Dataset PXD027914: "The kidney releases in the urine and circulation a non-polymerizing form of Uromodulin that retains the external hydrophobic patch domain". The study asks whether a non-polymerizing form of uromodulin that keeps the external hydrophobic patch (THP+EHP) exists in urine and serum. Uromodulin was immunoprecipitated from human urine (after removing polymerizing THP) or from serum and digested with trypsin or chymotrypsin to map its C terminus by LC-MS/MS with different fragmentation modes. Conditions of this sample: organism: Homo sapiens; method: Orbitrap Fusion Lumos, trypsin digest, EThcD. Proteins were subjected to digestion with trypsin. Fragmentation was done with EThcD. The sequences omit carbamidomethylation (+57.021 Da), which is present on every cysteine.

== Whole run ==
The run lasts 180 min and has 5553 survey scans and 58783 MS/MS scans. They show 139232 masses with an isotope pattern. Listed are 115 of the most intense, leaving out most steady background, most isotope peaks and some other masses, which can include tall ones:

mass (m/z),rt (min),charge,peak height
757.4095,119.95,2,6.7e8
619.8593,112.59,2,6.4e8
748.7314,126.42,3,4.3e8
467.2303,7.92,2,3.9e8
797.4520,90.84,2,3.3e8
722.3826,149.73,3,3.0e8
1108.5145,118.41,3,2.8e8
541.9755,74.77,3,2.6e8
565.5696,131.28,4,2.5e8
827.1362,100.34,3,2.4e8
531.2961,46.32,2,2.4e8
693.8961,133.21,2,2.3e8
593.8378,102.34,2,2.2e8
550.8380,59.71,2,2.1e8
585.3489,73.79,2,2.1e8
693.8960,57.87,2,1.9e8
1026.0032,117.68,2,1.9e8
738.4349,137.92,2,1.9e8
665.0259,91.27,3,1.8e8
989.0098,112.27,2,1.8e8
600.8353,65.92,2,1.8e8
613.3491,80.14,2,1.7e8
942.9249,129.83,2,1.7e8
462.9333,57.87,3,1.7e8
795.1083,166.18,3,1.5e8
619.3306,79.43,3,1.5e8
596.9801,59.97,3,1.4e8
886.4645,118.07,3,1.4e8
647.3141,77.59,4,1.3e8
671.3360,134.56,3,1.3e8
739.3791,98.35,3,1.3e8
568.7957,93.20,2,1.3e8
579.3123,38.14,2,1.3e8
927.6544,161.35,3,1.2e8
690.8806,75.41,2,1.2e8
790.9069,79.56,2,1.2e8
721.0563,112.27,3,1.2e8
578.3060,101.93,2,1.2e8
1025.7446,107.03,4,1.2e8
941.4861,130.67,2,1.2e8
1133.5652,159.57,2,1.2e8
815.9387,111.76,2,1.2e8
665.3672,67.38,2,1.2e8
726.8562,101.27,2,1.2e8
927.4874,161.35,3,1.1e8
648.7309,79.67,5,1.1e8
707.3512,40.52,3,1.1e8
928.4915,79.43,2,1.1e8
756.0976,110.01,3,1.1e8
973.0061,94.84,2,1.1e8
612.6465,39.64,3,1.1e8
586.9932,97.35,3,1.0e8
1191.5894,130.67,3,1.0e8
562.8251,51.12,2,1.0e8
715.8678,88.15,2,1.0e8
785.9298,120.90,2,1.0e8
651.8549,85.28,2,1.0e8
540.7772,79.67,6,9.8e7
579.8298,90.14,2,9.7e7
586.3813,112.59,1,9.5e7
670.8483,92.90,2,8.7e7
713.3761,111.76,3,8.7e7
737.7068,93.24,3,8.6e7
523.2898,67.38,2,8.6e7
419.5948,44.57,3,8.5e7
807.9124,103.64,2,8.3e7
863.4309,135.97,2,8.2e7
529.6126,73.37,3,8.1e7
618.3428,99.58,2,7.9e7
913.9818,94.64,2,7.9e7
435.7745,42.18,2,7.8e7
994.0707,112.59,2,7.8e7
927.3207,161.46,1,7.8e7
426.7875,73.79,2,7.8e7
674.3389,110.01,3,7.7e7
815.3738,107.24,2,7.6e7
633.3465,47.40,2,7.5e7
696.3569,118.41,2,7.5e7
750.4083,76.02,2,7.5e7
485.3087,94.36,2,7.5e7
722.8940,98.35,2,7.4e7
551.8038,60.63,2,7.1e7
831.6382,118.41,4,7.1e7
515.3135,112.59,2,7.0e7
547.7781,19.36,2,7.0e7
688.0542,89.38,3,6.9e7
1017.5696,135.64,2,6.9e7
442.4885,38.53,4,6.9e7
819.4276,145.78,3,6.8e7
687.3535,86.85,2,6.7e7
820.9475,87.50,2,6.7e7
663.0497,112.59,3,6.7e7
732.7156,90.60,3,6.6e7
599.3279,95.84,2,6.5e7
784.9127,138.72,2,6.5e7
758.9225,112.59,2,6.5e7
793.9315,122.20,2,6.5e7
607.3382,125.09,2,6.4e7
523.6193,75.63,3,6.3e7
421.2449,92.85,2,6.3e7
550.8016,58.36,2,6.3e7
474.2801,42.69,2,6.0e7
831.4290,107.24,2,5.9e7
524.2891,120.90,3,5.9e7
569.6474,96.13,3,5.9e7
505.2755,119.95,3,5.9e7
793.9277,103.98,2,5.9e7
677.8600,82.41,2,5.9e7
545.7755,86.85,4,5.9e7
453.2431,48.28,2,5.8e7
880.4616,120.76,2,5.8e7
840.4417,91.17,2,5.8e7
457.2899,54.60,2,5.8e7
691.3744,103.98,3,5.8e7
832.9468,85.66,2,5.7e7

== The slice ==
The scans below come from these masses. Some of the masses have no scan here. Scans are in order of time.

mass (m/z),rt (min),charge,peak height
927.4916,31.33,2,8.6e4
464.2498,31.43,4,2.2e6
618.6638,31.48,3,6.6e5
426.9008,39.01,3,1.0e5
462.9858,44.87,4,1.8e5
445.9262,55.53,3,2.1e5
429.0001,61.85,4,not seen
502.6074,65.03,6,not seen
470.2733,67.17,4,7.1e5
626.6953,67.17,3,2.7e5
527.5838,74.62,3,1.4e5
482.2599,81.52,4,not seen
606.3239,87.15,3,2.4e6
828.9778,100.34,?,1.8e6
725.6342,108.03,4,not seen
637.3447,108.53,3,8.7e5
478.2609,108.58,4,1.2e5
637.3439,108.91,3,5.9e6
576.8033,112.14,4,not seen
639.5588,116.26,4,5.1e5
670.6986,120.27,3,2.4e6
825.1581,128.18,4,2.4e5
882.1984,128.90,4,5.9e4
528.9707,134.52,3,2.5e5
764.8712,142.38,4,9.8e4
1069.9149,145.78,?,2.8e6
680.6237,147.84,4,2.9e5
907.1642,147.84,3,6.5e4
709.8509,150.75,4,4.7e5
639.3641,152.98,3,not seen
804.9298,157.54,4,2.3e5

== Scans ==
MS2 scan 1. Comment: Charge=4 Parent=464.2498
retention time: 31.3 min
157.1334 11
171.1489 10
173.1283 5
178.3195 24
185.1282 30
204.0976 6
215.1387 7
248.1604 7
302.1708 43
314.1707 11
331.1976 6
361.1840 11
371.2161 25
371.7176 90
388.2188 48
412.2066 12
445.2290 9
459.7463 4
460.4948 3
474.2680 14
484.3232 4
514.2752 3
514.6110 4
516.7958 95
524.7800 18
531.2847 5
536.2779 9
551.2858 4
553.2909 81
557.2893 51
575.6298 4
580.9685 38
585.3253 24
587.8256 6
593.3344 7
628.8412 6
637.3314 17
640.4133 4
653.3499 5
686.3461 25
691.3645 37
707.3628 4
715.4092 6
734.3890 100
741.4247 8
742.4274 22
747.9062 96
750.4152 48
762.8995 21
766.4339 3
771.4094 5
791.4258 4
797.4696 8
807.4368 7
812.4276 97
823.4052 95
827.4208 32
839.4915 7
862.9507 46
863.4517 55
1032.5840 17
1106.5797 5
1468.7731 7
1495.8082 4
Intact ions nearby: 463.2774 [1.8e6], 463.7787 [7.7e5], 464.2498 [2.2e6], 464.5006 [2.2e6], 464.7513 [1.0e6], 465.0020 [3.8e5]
Top candidate: IAEGNPSHKPGLYIETK
Reliability: very high
Ions assigned: 157.13 (a2); 185.13 (b2); 248.16 (y2); 314.17 (b3); 331.20 (c3); 361.18 (z3); 388.22 (c4); 412.21 (c8(2+)); 459.75 (precursor-H2O(4+)); 474.27 (z4); 514.28 (y14(3+)); 514.61 (y14(3+)+i); 516.80 (z9(2+)); 524.78 (c10(2+)); 536.28 (b15(3+)); 553.29 (c11(2+)); 557.29 (y15(3+)); 580.97 (y16(3+)); 585.33 (z10(2+)); 593.33 (y10(2+)); 628.84 (z11(2+)); 637.33 (z5); 653.35 (y5); 686.35 (c7); 691.36 (c13(2+)); 734.39 (z13(2+)); 747.91 (c14(2+)); 750.42 (z6); 762.90 (z14(2+)); 766.43 (y6); 807.44 (z7); 812.43 (c15(2+)); 823.41 (c8); 827.42 (z15(2+)); 862.95 (c16(2+)); 863.45 (c16(2+)+i); 1032.58 (z9); 1468.77 (z13+H)

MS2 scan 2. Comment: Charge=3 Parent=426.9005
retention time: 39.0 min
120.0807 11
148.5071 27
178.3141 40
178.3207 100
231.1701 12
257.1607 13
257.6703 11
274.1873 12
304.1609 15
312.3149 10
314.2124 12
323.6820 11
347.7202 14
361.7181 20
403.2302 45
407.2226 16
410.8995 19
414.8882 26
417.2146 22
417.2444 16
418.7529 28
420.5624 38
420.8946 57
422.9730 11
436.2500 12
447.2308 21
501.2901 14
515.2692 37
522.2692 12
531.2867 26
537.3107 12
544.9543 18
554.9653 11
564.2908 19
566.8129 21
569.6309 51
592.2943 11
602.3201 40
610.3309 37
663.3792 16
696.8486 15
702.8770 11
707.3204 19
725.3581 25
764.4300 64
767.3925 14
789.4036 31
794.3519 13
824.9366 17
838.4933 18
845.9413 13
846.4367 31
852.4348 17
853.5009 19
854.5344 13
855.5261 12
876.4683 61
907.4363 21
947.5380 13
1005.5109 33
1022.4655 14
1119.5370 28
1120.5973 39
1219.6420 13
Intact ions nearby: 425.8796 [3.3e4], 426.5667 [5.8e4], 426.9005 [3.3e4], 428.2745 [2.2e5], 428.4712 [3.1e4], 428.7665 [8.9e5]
Top candidate: not identified

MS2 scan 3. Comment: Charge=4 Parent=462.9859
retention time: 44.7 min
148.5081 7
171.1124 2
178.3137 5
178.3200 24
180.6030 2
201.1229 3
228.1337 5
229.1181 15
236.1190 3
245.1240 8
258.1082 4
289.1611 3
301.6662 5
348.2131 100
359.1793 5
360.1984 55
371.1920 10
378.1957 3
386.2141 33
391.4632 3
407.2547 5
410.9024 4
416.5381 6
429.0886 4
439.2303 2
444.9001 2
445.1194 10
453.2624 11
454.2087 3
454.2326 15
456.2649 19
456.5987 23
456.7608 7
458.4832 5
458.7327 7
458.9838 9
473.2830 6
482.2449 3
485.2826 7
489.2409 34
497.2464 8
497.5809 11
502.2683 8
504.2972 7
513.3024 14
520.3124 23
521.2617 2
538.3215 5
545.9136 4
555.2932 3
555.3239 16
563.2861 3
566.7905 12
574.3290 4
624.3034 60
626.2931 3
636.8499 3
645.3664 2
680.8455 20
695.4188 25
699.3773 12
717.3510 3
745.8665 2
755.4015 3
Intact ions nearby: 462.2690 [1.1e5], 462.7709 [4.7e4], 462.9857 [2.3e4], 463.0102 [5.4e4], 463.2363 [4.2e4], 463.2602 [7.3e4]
Top candidate: LREEHAGPLEDLEANR
Reliability: high
Ions assigned: 180.60 (y3(2+)); 236.12 (y4-H2O(2+)); 245.12 (y4(2+)); 289.16 (y2); 301.67 (y5(2+)); 359.18 (y6(2+)); 360.20 (y3); 378.20 (b10(3+)); 416.54 (b11(3+)); 458.48 (precursor-H2O(4+)); 458.73 (precursor-NH3(4+)); 458.98 (precursor-NH3(4+)+i); 489.24 (y4); 497.25 (b13(3+)); 497.58 (b13(3+)+i); 502.27 (b9(2+)); 566.79 (b10(2+)); 624.30 (b11(2+)); 680.85 (b12(2+)); 717.35 (y6)

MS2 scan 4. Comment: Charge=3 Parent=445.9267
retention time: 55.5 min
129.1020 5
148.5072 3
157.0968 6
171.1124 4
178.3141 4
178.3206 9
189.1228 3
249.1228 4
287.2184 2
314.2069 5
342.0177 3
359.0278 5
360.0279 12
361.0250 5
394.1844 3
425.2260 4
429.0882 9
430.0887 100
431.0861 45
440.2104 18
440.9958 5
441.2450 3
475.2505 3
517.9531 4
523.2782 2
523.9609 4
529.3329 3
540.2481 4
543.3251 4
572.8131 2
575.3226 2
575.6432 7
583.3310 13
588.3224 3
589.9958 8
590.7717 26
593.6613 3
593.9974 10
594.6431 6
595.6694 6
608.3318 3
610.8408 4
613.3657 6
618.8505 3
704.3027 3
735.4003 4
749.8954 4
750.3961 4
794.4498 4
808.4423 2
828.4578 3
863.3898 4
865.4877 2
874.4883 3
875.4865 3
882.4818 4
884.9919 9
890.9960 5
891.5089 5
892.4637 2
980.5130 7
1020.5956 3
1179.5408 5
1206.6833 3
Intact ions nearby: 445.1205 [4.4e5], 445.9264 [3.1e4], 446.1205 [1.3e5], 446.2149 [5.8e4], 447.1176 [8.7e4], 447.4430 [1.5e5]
Top candidate: VAELVQHADLIK
Reliability: high
Ions assigned: 129.10 (y1-H2O); 171.11 (b2); 529.33 (c5); 543.33 (z5); 575.32 (z10(2+)); 583.33 (y10(2+)); 610.84 (z11(2+)); 618.85 (y11(2+)); 794.45 (c7); 808.44 (z7); 865.49 (c8); 980.51 (c9); 1020.60 (z9); 1206.68 (c11)

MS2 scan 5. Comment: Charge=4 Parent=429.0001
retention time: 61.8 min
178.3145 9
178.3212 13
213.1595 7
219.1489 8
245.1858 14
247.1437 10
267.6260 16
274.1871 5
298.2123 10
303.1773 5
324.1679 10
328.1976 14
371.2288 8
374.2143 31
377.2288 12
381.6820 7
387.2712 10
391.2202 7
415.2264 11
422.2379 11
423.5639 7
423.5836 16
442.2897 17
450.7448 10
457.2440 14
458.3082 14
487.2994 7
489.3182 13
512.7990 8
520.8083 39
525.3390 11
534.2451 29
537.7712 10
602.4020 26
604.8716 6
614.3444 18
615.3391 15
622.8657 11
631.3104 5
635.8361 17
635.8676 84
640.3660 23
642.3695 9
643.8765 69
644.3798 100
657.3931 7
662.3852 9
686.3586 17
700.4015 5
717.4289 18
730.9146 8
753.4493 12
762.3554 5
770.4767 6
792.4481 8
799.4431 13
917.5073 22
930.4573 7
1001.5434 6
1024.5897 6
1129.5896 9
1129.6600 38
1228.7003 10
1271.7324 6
Top candidate: VHHDIPLIGIDDLKK
Reliability: low
Ions assigned: 371.23 (y10(3+)); 391.22 (c3); 487.30 (z4); 604.87 (z11(2+)); 614.34 (c11(2+)); 662.39 (z12(2+)); 730.91 (z13(2+)); 792.45 (c14(2+)); 799.44 (z14(2+))
Looks chimeric with: IVQALDLCAQR [z=3] - 213.16 (b2); 303.18 (y2); 374.21 (y3); 525.34 (b5); 534.25 (y4); 640.37 (b6); 753.45 (b7); 762.36 (y6)

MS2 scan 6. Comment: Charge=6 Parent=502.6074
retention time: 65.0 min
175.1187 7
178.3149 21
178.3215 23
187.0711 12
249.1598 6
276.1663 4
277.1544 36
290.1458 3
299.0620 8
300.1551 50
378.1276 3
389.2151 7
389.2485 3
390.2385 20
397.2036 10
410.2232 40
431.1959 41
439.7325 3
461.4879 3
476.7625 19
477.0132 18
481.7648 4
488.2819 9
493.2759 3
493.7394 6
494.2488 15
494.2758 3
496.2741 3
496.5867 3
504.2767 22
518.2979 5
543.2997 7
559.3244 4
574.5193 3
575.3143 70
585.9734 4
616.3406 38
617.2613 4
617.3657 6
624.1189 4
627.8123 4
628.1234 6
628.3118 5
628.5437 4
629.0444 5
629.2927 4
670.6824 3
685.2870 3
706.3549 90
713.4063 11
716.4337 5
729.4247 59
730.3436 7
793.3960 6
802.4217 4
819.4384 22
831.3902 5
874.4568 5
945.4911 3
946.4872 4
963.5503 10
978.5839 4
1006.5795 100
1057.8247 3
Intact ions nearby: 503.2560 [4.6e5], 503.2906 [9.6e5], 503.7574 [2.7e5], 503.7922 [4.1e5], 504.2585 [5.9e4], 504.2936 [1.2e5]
Top candidate: no peptide assigned

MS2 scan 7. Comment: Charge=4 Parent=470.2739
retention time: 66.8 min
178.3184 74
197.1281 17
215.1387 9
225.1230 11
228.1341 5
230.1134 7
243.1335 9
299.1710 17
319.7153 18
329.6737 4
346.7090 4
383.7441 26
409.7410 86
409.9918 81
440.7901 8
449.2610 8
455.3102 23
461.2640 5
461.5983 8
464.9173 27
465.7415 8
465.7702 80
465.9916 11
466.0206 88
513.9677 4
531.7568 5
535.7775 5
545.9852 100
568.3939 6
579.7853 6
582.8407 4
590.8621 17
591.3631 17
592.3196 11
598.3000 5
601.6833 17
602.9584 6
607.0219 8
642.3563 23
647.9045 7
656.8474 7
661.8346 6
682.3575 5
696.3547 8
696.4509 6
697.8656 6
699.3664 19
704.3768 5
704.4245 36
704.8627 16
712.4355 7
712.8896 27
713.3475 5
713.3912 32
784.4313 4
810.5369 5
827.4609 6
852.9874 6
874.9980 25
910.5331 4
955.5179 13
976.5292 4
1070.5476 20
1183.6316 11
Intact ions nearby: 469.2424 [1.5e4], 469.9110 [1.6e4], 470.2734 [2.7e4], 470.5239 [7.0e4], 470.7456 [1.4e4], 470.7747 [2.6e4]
Top candidate: EIPDNIKQDLQIKPVK
Reliability: very high
Ions assigned: 197.13 (int(PV)); 215.14 (a2); 225.12 (b2-H2O); 228.13 (int(NI)); 243.13 (b2); 409.74 (y14(4+)); 409.99 (y14(4+)+i); 455.31 (z4); 465.77 (precursor-H2O(4+)); 466.02 (precursor-NH3(4+)); 535.78 (c9(2+)); 545.99 (y14(3+)); 568.39 (z5); 590.86 (z10(2+)); 591.36 (z10(2+)+i); 592.32 (c10(2+)); 696.45 (z6); 699.37 (c6); 704.38 (b12(2+)); 704.42 (z12(2+)); 712.44 (y12(2+)); 712.89 (c12(2+)); 713.39 (c12(2+)+i); 827.46 (c7); 875.00 (c15(2+)); 955.52 (c8); 1070.55 (c9); 1183.63 (c10)

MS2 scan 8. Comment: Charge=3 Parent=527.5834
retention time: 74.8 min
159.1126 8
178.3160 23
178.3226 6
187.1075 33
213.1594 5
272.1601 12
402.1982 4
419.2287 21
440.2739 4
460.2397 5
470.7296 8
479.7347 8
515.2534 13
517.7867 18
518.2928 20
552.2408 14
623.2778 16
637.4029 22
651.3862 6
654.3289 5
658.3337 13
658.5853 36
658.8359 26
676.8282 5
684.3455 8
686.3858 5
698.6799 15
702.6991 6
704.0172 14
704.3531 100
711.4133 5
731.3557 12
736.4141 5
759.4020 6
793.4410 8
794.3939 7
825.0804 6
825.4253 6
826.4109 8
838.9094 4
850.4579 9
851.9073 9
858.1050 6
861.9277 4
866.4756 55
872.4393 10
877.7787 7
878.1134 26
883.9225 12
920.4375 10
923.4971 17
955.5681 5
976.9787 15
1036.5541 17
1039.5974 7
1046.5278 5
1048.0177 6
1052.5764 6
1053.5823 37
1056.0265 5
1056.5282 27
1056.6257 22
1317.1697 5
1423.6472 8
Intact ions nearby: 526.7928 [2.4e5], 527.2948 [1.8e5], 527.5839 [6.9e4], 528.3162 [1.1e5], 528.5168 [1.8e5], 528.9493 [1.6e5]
Top candidate: EHGIGTYSLADFDR
Reliability: low
Ions assigned: 470.73 (b9-H2O(2+)); 479.73 (b9(2+)); 515.25 (b10(2+)); 552.24 (y4); 623.28 (y5); 1046.53 (c10); 1423.65 (c13)

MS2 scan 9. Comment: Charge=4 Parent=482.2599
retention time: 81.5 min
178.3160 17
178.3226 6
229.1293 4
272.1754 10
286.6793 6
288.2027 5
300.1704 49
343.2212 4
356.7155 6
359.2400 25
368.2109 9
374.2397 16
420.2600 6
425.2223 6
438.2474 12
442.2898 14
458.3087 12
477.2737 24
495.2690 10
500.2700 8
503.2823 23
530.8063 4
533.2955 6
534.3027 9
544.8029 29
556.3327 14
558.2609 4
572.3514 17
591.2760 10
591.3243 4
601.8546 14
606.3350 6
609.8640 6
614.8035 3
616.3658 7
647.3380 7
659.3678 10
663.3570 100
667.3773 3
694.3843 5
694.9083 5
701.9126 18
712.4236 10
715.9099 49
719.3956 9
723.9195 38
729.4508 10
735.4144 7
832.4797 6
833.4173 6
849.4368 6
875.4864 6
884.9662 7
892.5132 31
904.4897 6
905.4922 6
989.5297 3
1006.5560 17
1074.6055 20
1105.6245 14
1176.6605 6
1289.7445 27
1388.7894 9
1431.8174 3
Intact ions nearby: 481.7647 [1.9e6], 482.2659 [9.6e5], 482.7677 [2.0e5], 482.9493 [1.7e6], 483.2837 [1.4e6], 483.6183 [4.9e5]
Top candidate: KGTLANLLVHDALEEM(ox)R
Reliability: low
Ions assigned: 558.26 (y9(2+)); 614.80 (y10(2+)); 884.97 (c16(2+))
Looks chimeric with: LDKELLYNVALR [z=3] - 288.20 (y2); 359.24 (y3); 458.31 (y4); 572.35 (y5); 712.42 (b6); 735.41 (y6); 875.49 (b7); 989.53 (b8)

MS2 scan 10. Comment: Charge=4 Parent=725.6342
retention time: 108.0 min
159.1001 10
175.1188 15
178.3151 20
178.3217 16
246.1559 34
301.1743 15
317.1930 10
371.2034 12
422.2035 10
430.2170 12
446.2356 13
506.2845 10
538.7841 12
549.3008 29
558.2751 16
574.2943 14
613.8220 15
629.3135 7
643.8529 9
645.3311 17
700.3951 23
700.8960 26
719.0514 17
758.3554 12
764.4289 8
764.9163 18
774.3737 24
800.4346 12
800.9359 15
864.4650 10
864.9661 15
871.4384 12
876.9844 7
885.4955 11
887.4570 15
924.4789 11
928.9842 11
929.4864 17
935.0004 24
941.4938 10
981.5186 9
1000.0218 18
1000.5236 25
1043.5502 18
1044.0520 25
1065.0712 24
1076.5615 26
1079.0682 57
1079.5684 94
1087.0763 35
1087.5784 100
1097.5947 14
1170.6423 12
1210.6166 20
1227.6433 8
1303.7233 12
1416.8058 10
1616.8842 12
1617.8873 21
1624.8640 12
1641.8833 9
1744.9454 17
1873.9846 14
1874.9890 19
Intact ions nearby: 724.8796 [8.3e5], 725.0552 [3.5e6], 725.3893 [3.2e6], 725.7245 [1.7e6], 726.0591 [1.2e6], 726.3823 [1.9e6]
Top candidate: PASDTRPTPAPFLKPGETVVLFDGVCK
Reliability: low
Ions assigned: 549.30 (z15(3+)); 645.33 (c6); 929.49 (z26(3+)); 1079.07 (b21-H2O(2+)); 1079.57 (b21-NH3(2+)); 1210.62 (b23-NH3(2+)); 1227.64 (c23(2+))
Looks chimeric with: AFADKLTTVEPLIEAQEAAR [z=3] - 175.12 (y1); 246.16 (y2); 317.19 (y3); 446.24 (y4); 574.29 (y5); 774.37 (y7); 887.46 (y8); 1076.56 (b10); 1097.59 (y10)

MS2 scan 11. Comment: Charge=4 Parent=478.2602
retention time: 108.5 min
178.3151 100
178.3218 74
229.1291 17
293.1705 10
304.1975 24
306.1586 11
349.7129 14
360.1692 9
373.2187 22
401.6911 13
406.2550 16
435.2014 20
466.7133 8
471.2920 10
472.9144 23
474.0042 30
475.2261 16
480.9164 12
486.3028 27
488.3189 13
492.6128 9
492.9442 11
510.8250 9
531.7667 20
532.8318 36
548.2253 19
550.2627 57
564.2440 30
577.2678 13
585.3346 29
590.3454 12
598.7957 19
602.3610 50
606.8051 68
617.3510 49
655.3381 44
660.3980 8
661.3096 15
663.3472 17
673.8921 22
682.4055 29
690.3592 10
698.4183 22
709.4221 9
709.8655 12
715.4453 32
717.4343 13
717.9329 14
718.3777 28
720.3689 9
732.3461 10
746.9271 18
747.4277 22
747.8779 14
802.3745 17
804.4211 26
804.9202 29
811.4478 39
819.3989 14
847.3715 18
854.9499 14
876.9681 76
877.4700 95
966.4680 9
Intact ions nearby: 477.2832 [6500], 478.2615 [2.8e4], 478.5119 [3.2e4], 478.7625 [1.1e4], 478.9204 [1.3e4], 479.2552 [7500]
Top candidate: KGTLANLLVHDALEEMR
Reliability: very high
Ions assigned: 293.17 (b6(2+)); 304.20 (c3); 306.16 (y2); 349.71 (b7(2+)); 406.26 (b8(2+)); 435.20 (y3); 471.29 (b5); 474.00 (precursor-NH3(4+)); 488.32 (c5); 492.61 (b14(3+)); 492.94 (b14(3+)+i); 532.83 (c10(2+)); 548.23 (z4); 550.26 (y9(2+)); 564.24 (y4); 585.33 (b6); 590.35 (c11(2+)); 598.80 (z10(2+)); 602.36 (c6); 606.81 (y10(2+)); 617.35 (b12(2+)); 655.34 (z11(2+)); 661.31 (z5); 663.35 (y11(2+)); 673.89 (b13(2+)); 682.41 (c13(2+)); 698.42 (b7); 715.45 (c7); 720.37 (y12(2+)); 732.35 (z6); 746.93 (c14(2+)); 747.43 (c14(2+)+i); 747.88 (z13(2+)); 804.42 (z14(2+)); 804.92 (z14(2+)+i); 811.45 (c15(2+)); 847.37 (z7); 854.95 (z15(2+)); 876.97 (c16(2+)); 877.47 (c16(2+)+i)

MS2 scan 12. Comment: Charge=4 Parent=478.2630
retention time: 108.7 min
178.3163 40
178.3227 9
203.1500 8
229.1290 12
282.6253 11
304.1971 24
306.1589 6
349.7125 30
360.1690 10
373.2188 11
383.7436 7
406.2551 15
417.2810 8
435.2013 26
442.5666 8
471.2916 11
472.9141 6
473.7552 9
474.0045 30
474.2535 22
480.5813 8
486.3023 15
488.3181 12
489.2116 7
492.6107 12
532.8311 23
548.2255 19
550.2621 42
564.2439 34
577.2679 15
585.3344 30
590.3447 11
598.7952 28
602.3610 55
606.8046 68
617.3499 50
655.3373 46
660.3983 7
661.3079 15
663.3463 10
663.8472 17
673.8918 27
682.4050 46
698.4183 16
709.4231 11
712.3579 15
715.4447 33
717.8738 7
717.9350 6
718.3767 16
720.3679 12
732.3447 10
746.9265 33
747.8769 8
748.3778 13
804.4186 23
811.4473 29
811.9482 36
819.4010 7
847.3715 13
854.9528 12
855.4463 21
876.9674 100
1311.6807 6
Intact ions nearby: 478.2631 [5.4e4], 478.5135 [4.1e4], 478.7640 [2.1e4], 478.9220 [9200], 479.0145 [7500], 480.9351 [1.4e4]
The same precursor as scan 11 and at about the same time. The peaks in common include scan 11's z4, z5, z6, z7, z10(2+), z11(2+), z13(2+) and z14(2+).
Top candidate: KGTLANLLVHDALEEMR
Reliability: high
Ions assigned: 203.15 (c2); 282.63 (y4(2+)); 304.20 (c3); 306.16 (y2); 349.71 (b7(2+)); 406.26 (b8(2+)); 417.28 (c4); 435.20 (y3); 442.57 (y11(3+)); 471.29 (b5); 473.76 (precursor-H2O(4+)); 474.00 (precursor-NH3(4+)); 474.25 (precursor-NH3(4+)+i); 480.58 (y12(3+)); 488.32 (c5); 492.61 (b14(3+)); 532.83 (c10(2+)); 548.23 (z4); 550.26 (y9(2+)); 564.24 (y4); 585.33 (b6); 590.34 (c11(2+)); 598.80 (z10(2+)); 602.36 (c6); 606.80 (y10(2+)); 617.35 (b12(2+)); 655.34 (z11(2+)); 661.31 (z5); 663.35 (y11(2+)); 673.89 (b13(2+)); 682.41 (c13(2+)); 698.42 (b7); 712.36 (z12(2+)); 715.44 (c7); 720.37 (y12(2+)); 732.34 (z6); 746.93 (c14(2+)); 747.88 (z13(2+)); 748.38 (z13(2+)+i); 804.42 (z14(2+)); 811.45 (c15(2+)); 811.95 (c15(2+)+i); 847.37 (z7); 876.97 (c16(2+))

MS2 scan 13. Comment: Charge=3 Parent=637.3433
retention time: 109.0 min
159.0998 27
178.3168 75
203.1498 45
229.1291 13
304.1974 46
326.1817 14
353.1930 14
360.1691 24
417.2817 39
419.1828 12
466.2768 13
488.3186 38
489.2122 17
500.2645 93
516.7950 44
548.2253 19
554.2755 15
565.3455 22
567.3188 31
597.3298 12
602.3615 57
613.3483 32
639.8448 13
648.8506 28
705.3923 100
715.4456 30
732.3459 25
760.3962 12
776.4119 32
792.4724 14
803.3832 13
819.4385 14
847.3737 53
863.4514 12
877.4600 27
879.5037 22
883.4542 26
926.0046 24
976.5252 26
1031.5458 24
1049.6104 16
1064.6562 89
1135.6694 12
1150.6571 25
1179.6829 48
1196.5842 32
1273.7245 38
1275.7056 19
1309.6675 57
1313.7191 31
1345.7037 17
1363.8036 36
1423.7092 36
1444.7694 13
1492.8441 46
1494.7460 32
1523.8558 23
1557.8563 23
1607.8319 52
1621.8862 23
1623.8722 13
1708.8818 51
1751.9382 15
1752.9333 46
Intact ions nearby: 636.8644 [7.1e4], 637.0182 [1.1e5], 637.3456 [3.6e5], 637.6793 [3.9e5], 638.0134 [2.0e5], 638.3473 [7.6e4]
The same neutral mass as scan 11, at another charge and at about the same time. The peaks in common include scan 11's c3, c5, c6, c7, z4, z6 and z7.
Top candidate: KGTLANLLVHDALEEMR
Reliability: very high
Ions assigned: 159.10 (z1); 203.15 (c2); 304.20 (c3); 417.28 (c4); 419.18 (z3); 488.32 (c5); 548.23 (z4); 567.32 (b6-H2O); 602.36 (c6); 715.45 (c7); 732.35 (z6); 847.37 (z7); 883.45 (z16(2+)); 1064.66 (c10); 1179.68 (c11); 1196.58 (z10); 1309.67 (z11); 1363.80 (c13); 1423.71 (z12); 1492.84 (c14); 1494.75 (z13); 1607.83 (z14); 1621.89 (c15); 1708.88 (z15); 1752.93 (c16)

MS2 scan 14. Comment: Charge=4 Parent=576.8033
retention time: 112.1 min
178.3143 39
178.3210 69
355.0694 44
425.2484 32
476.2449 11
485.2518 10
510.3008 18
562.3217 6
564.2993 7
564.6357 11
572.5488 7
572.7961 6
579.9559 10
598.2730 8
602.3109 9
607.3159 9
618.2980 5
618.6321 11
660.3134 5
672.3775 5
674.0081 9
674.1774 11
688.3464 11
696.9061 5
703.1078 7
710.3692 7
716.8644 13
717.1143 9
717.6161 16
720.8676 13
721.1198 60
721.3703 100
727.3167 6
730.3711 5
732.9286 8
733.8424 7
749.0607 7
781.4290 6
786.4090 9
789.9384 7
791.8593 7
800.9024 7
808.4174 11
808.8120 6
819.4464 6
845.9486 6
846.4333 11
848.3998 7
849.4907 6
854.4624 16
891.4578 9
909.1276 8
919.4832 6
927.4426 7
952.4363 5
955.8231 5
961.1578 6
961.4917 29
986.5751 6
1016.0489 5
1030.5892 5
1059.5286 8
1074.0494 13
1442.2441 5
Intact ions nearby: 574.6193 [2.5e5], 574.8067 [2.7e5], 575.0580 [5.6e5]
Top candidate: VARPLGLDFHVGLADEEFYR
Reliability: high
Ions assigned: 485.25 (y3); 562.32 (c10(2+)); 564.30 (b16(3+)); 564.64 (b16(3+)+i); 572.55 (precursor-NH3(4+)); 572.80 (precursor-NH3(4+)+i); 598.27 (z4); 607.32 (b17(3+)); 660.31 (z11(2+)); 696.91 (c13(2+)); 727.32 (z5); 730.37 (z19(3+)); 733.84 (z12(2+)); 781.43 (b15(2+)); 789.94 (c15(2+)); 845.95 (b16(2+)); 854.46 (c16(2+)); 986.58 (c9); 1059.53 (z18(2+)); 1074.05 (c19(2+))

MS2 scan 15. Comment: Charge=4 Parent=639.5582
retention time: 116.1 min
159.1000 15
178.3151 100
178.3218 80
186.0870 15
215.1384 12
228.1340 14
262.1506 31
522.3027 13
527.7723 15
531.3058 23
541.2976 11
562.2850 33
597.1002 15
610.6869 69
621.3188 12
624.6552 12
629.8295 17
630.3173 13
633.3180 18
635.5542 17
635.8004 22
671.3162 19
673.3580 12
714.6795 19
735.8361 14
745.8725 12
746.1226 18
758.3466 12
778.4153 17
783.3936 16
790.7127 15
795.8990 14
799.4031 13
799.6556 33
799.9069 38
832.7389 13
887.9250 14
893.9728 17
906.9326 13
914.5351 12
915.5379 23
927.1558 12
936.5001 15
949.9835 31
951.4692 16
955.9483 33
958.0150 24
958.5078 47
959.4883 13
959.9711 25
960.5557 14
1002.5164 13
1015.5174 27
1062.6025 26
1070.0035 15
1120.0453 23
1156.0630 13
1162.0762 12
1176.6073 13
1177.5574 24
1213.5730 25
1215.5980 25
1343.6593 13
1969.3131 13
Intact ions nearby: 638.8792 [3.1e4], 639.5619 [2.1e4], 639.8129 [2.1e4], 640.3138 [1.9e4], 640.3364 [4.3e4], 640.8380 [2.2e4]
Top candidate: NADLWQLLDEQCNRHDITWK
Reliability: very high
Ions assigned: 186.09 (b2); 531.31 (z4); 671.32 (z10(2+)); 714.68 (y16(3+)); 735.84 (z11(2+)); 783.39 (z6); 790.71 (y18(3+)); 799.40 (y6); 936.50 (b8-H2O); 955.95 (c15(2+)); 1070.00 (c17(2+)); 1120.05 (z17(2+)); 1177.56 (z18(2+)); 1213.57 (z9); 1215.60 (c10); 1343.66 (c11)

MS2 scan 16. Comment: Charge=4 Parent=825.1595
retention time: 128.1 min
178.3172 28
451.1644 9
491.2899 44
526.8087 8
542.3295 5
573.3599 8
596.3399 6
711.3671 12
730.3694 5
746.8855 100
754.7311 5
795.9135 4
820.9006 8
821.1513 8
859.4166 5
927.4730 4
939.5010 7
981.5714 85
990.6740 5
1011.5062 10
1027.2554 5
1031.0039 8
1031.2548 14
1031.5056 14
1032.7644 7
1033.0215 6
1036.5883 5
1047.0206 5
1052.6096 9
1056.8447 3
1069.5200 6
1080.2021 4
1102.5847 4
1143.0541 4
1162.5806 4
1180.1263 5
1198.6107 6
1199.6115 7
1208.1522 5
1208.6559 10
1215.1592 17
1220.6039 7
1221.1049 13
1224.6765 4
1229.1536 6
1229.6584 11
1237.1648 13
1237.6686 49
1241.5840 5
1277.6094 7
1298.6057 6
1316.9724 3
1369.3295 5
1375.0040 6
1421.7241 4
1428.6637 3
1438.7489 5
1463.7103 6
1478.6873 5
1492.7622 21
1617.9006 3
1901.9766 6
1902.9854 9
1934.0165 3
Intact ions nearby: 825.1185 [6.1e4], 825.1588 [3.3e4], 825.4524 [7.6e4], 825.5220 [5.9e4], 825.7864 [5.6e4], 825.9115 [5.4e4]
Top candidate: QLDDIQERFDSYQNEVVTHFNSTATLVK
Reliability: high
Ions assigned: 730.37 (c6); 820.90 (precursor-NH3(4+)); 821.15 (precursor-NH3(4+)+i); 859.42 (c7); 1011.51 (z18(2+)); 1056.84 (c27(3+)); 1102.58 (z10+H); 1162.58 (c9); 1220.60 (z21(2+)); 1221.10 (z21(2+)+i); 1241.58 (c20(2+)); 1277.61 (c10); 1298.61 (c21(2+)); 1478.69 (c25(2+))

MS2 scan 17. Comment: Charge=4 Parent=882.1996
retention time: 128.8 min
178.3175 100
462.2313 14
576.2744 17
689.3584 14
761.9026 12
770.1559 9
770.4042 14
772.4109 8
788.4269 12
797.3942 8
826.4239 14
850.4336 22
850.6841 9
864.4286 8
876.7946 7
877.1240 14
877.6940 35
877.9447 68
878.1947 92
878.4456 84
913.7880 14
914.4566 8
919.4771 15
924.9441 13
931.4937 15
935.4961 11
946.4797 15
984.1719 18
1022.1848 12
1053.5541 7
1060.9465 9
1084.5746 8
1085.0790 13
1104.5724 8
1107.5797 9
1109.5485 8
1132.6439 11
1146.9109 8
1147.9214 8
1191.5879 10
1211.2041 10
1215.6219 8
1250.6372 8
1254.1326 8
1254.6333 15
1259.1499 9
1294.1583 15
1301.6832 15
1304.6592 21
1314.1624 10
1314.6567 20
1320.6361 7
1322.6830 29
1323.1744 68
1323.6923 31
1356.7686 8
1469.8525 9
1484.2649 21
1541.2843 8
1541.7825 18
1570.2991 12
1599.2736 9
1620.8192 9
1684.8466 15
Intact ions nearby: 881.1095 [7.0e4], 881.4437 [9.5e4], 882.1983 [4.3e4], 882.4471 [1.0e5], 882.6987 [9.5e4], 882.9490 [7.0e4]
Top candidate: AIKDIKEQEVYMGEIPLMTENGTFVINGTER
Reliability: very high
Ions assigned: 462.23 (y4); 576.27 (y5); 689.36 (y6); 761.90 (c13(2+)); 772.41 (z7); 788.43 (y7); 826.42 (c14(2+)); 864.43 (b23(3+)); 877.69 (precursor-H2O(4+)); 877.94 (precursor-NH3(4+)); 878.19 (precursor-NH3(4+)+i); 878.45 (precursor-NH3(4+)+2i); 914.46 (b16-NH3(2+)); 919.48 (z8); 931.49 (c16(2+)); 935.50 (y8); 946.48 (y17(2+)); 984.17 (b26(3+)); 1022.18 (b27(3+)); 1053.55 (c18(2+)); 1146.91 (z30(3+)); 1191.59 (z11); 1254.13 (c22(2+)); 1254.63 (c22(2+)+i); 1304.66 (c23(2+)); 1320.64 (z12); 1484.26 (c26(2+)); 1541.28 (c27(2+)); 1541.78 (c27(2+)+i); 1599.27 (z28(2+)); 1684.85 (c30(2+))

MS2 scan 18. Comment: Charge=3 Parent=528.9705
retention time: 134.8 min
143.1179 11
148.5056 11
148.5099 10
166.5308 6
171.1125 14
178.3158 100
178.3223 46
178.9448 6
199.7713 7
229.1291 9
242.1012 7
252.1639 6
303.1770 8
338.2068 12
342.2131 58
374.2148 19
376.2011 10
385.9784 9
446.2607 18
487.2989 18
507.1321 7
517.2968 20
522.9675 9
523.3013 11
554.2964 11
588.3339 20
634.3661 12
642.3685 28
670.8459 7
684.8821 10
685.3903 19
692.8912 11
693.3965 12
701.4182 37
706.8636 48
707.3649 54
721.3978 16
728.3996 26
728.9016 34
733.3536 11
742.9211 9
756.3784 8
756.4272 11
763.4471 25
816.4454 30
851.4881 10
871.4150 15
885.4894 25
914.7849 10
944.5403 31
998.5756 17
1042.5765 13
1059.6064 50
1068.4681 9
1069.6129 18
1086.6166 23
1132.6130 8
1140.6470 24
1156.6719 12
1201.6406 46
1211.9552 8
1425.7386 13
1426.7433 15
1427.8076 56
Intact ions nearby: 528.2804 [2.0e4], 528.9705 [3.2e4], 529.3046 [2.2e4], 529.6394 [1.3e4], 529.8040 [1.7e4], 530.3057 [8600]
Top candidate: LSLDAALDKAADLLR
Reliability: very high
Ions assigned: 446.26 (c4); 517.30 (c5); 522.97 (precursor-H2O(3+)); 523.30 (precursor-H2O(3+)+i); 588.33 (c6); 642.37 (z6); 684.88 (z13(2+)); 692.89 (y13(2+)); 693.40 (y13(2+)+i); 701.42 (c7); 728.40 (z14(2+)); 728.90 (z14(2+)+i); 816.45 (c8); 885.49 (z8); 944.54 (c9); 998.58 (z9); 1069.61 (z10); 1086.62 (c11); 1140.65 (z11); 1156.67 (y11); 1201.64 (c12); 1427.81 (c14)

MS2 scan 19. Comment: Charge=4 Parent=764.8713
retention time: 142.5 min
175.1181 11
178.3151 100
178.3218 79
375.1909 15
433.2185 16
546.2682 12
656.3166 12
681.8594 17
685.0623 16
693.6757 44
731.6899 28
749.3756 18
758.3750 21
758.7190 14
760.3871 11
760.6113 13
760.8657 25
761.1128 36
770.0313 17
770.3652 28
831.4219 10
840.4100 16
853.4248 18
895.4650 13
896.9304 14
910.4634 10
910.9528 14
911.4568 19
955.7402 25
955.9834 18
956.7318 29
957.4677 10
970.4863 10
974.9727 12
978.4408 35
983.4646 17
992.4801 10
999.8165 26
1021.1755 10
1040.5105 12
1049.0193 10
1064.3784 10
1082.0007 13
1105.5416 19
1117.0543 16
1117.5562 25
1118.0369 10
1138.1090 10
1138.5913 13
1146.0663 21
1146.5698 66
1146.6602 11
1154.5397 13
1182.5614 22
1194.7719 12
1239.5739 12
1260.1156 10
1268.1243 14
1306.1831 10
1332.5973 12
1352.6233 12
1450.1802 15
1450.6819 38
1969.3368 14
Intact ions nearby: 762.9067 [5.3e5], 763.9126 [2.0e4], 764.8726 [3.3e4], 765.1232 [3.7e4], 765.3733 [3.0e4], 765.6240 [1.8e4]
Top candidate: TKFDWLSRDPVEVDNYINDPLCGFR
Reliability: high
Ions assigned: 175.12 (y1); 375.19 (y6(2+)); 546.27 (y9(2+)); 681.86 (c11(2+)); 693.68 (b17(3+)); 731.69 (b18(3+)); 749.38 (y6); 760.61 (precursor-NH3(4+)); 760.87 (precursor-NH3(4+)+i); 761.11 (precursor-NH3(4+)+2i); 770.03 (b19(3+)); 770.37 (b19(3+)+i); 853.42 (c14(2+)); 895.47 (c7); 978.44 (y8); 983.46 (b16(2+)); 1082.00 (z18(2+)); 1105.54 (c18(2+)); 1154.54 (b19(2+)); 1239.57 (z10+H); 1268.12 (c21(2+)); 1352.62 (z11); 1450.18 (c24(2+)); 1450.68 (c24(2+)+i)

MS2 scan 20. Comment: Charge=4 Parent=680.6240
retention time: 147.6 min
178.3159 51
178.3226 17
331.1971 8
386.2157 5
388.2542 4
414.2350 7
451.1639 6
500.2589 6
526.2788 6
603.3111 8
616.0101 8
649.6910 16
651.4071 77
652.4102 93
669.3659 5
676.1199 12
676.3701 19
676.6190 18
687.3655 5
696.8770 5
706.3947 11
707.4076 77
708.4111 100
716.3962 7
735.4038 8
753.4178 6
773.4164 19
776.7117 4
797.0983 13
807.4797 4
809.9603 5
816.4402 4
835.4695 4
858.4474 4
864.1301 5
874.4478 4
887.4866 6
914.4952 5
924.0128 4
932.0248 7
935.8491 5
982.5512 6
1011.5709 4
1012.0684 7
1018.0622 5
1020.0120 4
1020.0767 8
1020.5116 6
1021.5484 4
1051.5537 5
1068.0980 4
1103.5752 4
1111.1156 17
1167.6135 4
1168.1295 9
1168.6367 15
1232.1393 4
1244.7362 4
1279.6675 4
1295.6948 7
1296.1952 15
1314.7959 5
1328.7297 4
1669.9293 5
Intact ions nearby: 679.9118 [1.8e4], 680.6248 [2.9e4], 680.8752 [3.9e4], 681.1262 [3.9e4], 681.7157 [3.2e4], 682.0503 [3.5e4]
Top candidate: IKEDPSLNHDILLIMLTGISNAPSK
Reliability: very high
Ions assigned: 331.20 (y3); 386.22 (z4); 388.25 (c3); 500.26 (z5); 526.28 (c9(2+)); 603.31 (y6); 616.01 (b16(3+)); 649.69 (b17(3+)); 676.12 (precursor-H2O(4+)); 676.37 (precursor-NH3(4+)); 676.62 (precursor-NH3(4+)+i); 687.37 (c6); 696.88 (c12(2+)); 706.39 (b19(3+)); 716.40 (y7); 735.40 (b20(3+)); 753.42 (c13(2+)); 773.42 (y8); 797.10 (b22(3+)); 809.96 (c14(2+)); 835.47 (z16(2+)); 858.45 (z9); 864.13 (c24(3+)); 914.50 (c8); 932.02 (c16(2+)); 982.55 (c17(2+)); 1051.55 (c9); 1103.58 (z11+H); 1111.12 (c20(2+)); 1168.13 (c21(2+)); 1168.64 (c21(2+)+i); 1279.67 (c11); 1295.69 (c24(2+)); 1296.20 (c24(2+)+i); 1328.73 (z13); 1669.93 (z16)

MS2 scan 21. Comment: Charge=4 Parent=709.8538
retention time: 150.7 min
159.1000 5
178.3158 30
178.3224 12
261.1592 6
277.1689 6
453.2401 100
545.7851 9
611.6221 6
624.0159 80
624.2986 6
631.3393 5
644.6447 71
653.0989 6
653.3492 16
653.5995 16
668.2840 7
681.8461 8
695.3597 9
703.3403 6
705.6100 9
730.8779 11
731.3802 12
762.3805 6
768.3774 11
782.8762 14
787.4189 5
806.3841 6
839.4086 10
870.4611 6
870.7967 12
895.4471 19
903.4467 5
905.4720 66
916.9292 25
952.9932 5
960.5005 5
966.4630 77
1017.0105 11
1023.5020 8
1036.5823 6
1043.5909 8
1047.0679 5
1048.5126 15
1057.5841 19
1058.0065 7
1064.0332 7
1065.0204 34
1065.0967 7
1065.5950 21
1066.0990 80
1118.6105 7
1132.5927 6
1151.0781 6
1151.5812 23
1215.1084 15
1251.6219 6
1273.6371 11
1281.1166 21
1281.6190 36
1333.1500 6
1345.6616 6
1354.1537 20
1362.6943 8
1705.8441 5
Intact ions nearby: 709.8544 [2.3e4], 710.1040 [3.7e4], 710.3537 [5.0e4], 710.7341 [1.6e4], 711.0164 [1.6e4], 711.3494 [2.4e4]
Top candidate: MKDWLDEIKWDSDGLVPAIAQDYK
Reliability: very high
Ions assigned: 277.17 (c2); 453.24 (y8(2+)); 611.62 (b15(3+)); 624.30 (y5); 644.64 (b16(3+)); 681.85 (c10(2+)); 782.88 (c12(2+)); 806.38 (c6); 839.41 (y15(2+)); 895.45 (z16(2+)); 905.47 (y8); 916.93 (b15(2+)); 966.46 (b16(2+)); 1023.50 (c17(2+)); 1048.51 (c8); 1151.08 (c20(2+)); 1215.11 (c21(2+)); 1281.12 (z22(2+)); 1281.62 (z22(2+)+i); 1345.66 (b10); 1354.15 (c23(2+)); 1362.69 (c10)

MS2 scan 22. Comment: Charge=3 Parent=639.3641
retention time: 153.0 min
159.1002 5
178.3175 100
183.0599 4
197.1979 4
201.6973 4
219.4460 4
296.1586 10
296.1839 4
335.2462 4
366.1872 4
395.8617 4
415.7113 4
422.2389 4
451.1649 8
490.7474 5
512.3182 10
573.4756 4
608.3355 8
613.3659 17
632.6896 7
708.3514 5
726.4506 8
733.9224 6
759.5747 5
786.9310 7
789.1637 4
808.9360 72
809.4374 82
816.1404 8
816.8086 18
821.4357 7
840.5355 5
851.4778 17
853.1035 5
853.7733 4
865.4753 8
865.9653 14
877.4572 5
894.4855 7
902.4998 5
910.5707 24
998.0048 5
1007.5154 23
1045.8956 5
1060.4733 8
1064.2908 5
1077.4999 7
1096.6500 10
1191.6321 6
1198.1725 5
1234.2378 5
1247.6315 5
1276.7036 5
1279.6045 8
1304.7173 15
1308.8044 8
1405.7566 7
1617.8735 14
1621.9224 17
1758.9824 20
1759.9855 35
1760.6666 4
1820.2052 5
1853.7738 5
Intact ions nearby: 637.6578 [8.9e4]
Top candidate: IGLNPTLLAWLVSPEHR
Reliability: very high
Ions assigned: 159.10 (z1); 296.16 (z2); 512.32 (c5); 613.37 (c6); 708.35 (z6); 726.45 (c7); 808.94 (z14(2+)); 809.44 (z14(2+)+i); 821.44 (z7); 865.48 (z15(2+)); 910.57 (c9); 1007.52 (z8); 1096.65 (c10); 1191.63 (z10); 1304.72 (z11); 1308.80 (c12); 1405.76 (z12); 1617.87 (z14+H); 1621.92 (c15); 1758.98 (c16); 1759.99 (c16+i)

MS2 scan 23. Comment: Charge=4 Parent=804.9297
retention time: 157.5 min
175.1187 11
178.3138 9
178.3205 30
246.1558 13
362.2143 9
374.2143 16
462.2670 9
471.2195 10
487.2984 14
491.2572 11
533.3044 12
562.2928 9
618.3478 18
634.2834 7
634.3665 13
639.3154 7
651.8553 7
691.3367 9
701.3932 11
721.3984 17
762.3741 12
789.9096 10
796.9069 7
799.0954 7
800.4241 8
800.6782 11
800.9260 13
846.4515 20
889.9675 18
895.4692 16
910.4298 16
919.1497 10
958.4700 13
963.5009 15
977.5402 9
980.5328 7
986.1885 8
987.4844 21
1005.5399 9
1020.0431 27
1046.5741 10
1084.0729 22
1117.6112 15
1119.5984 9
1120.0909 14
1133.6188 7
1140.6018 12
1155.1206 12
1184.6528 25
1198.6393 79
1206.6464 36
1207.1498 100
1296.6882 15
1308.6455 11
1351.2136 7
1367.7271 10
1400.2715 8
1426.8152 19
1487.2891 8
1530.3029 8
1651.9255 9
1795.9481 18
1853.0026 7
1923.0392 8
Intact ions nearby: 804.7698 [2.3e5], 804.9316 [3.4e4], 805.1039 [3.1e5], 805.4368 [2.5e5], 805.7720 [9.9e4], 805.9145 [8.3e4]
Top candidate: not identified

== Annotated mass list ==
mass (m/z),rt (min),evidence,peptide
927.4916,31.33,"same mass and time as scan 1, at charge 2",IAEGNPSHKPGLYIETK
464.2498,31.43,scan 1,IAEGNPSHKPGLYIETK
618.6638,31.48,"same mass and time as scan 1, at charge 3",IAEGNPSHKPGLYIETK
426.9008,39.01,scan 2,unassigned
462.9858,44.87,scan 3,LREEHAGPLEDLEANR
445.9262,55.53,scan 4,VAELVQHADLIK
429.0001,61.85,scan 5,VHHDIPLIGIDDLKK (only a guess)
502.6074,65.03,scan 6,unassigned
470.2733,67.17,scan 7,EIPDNIKQDLQIKPVK
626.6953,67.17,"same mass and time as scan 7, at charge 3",EIPDNIKQDLQIKPVK
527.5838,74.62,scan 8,EHGIGTYSLADFDR (uncertain)
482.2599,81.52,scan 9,KGTLANLLVHDALEEM(ox)R (uncertain)
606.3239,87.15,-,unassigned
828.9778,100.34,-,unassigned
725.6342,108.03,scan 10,PASDTRPTPAPFLKPGETVVLFDGVCK (only a guess)
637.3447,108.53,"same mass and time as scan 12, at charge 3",KGTLANLLVHDALEEMR
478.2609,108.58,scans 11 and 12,KGTLANLLVHDALEEMR
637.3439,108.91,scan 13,KGTLANLLVHDALEEMR
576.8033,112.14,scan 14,VARPLGLDFHVGLADEEFYR
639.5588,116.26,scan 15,NADLWQLLDEQCNRHDITWK
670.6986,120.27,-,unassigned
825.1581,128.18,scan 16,QLDDIQERFDSYQNEVVTHFNSTATLVK
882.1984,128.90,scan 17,AIKDIKEQEVYMGEIPLMTENGTFVINGTER
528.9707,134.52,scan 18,LSLDAALDKAADLLR
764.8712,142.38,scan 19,TKFDWLSRDPVEVDNYINDPLCGFR
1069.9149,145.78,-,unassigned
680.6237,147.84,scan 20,IKEDPSLNHDILLIMLTGISNAPSK
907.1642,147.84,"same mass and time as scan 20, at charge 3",IKEDPSLNHDILLIMLTGISNAPSK
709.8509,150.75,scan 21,MKDWLDEIKWDSDGLVPAIAQDYK
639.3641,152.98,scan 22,IGLNPTLLAWLVSPEHR
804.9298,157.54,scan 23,unassigned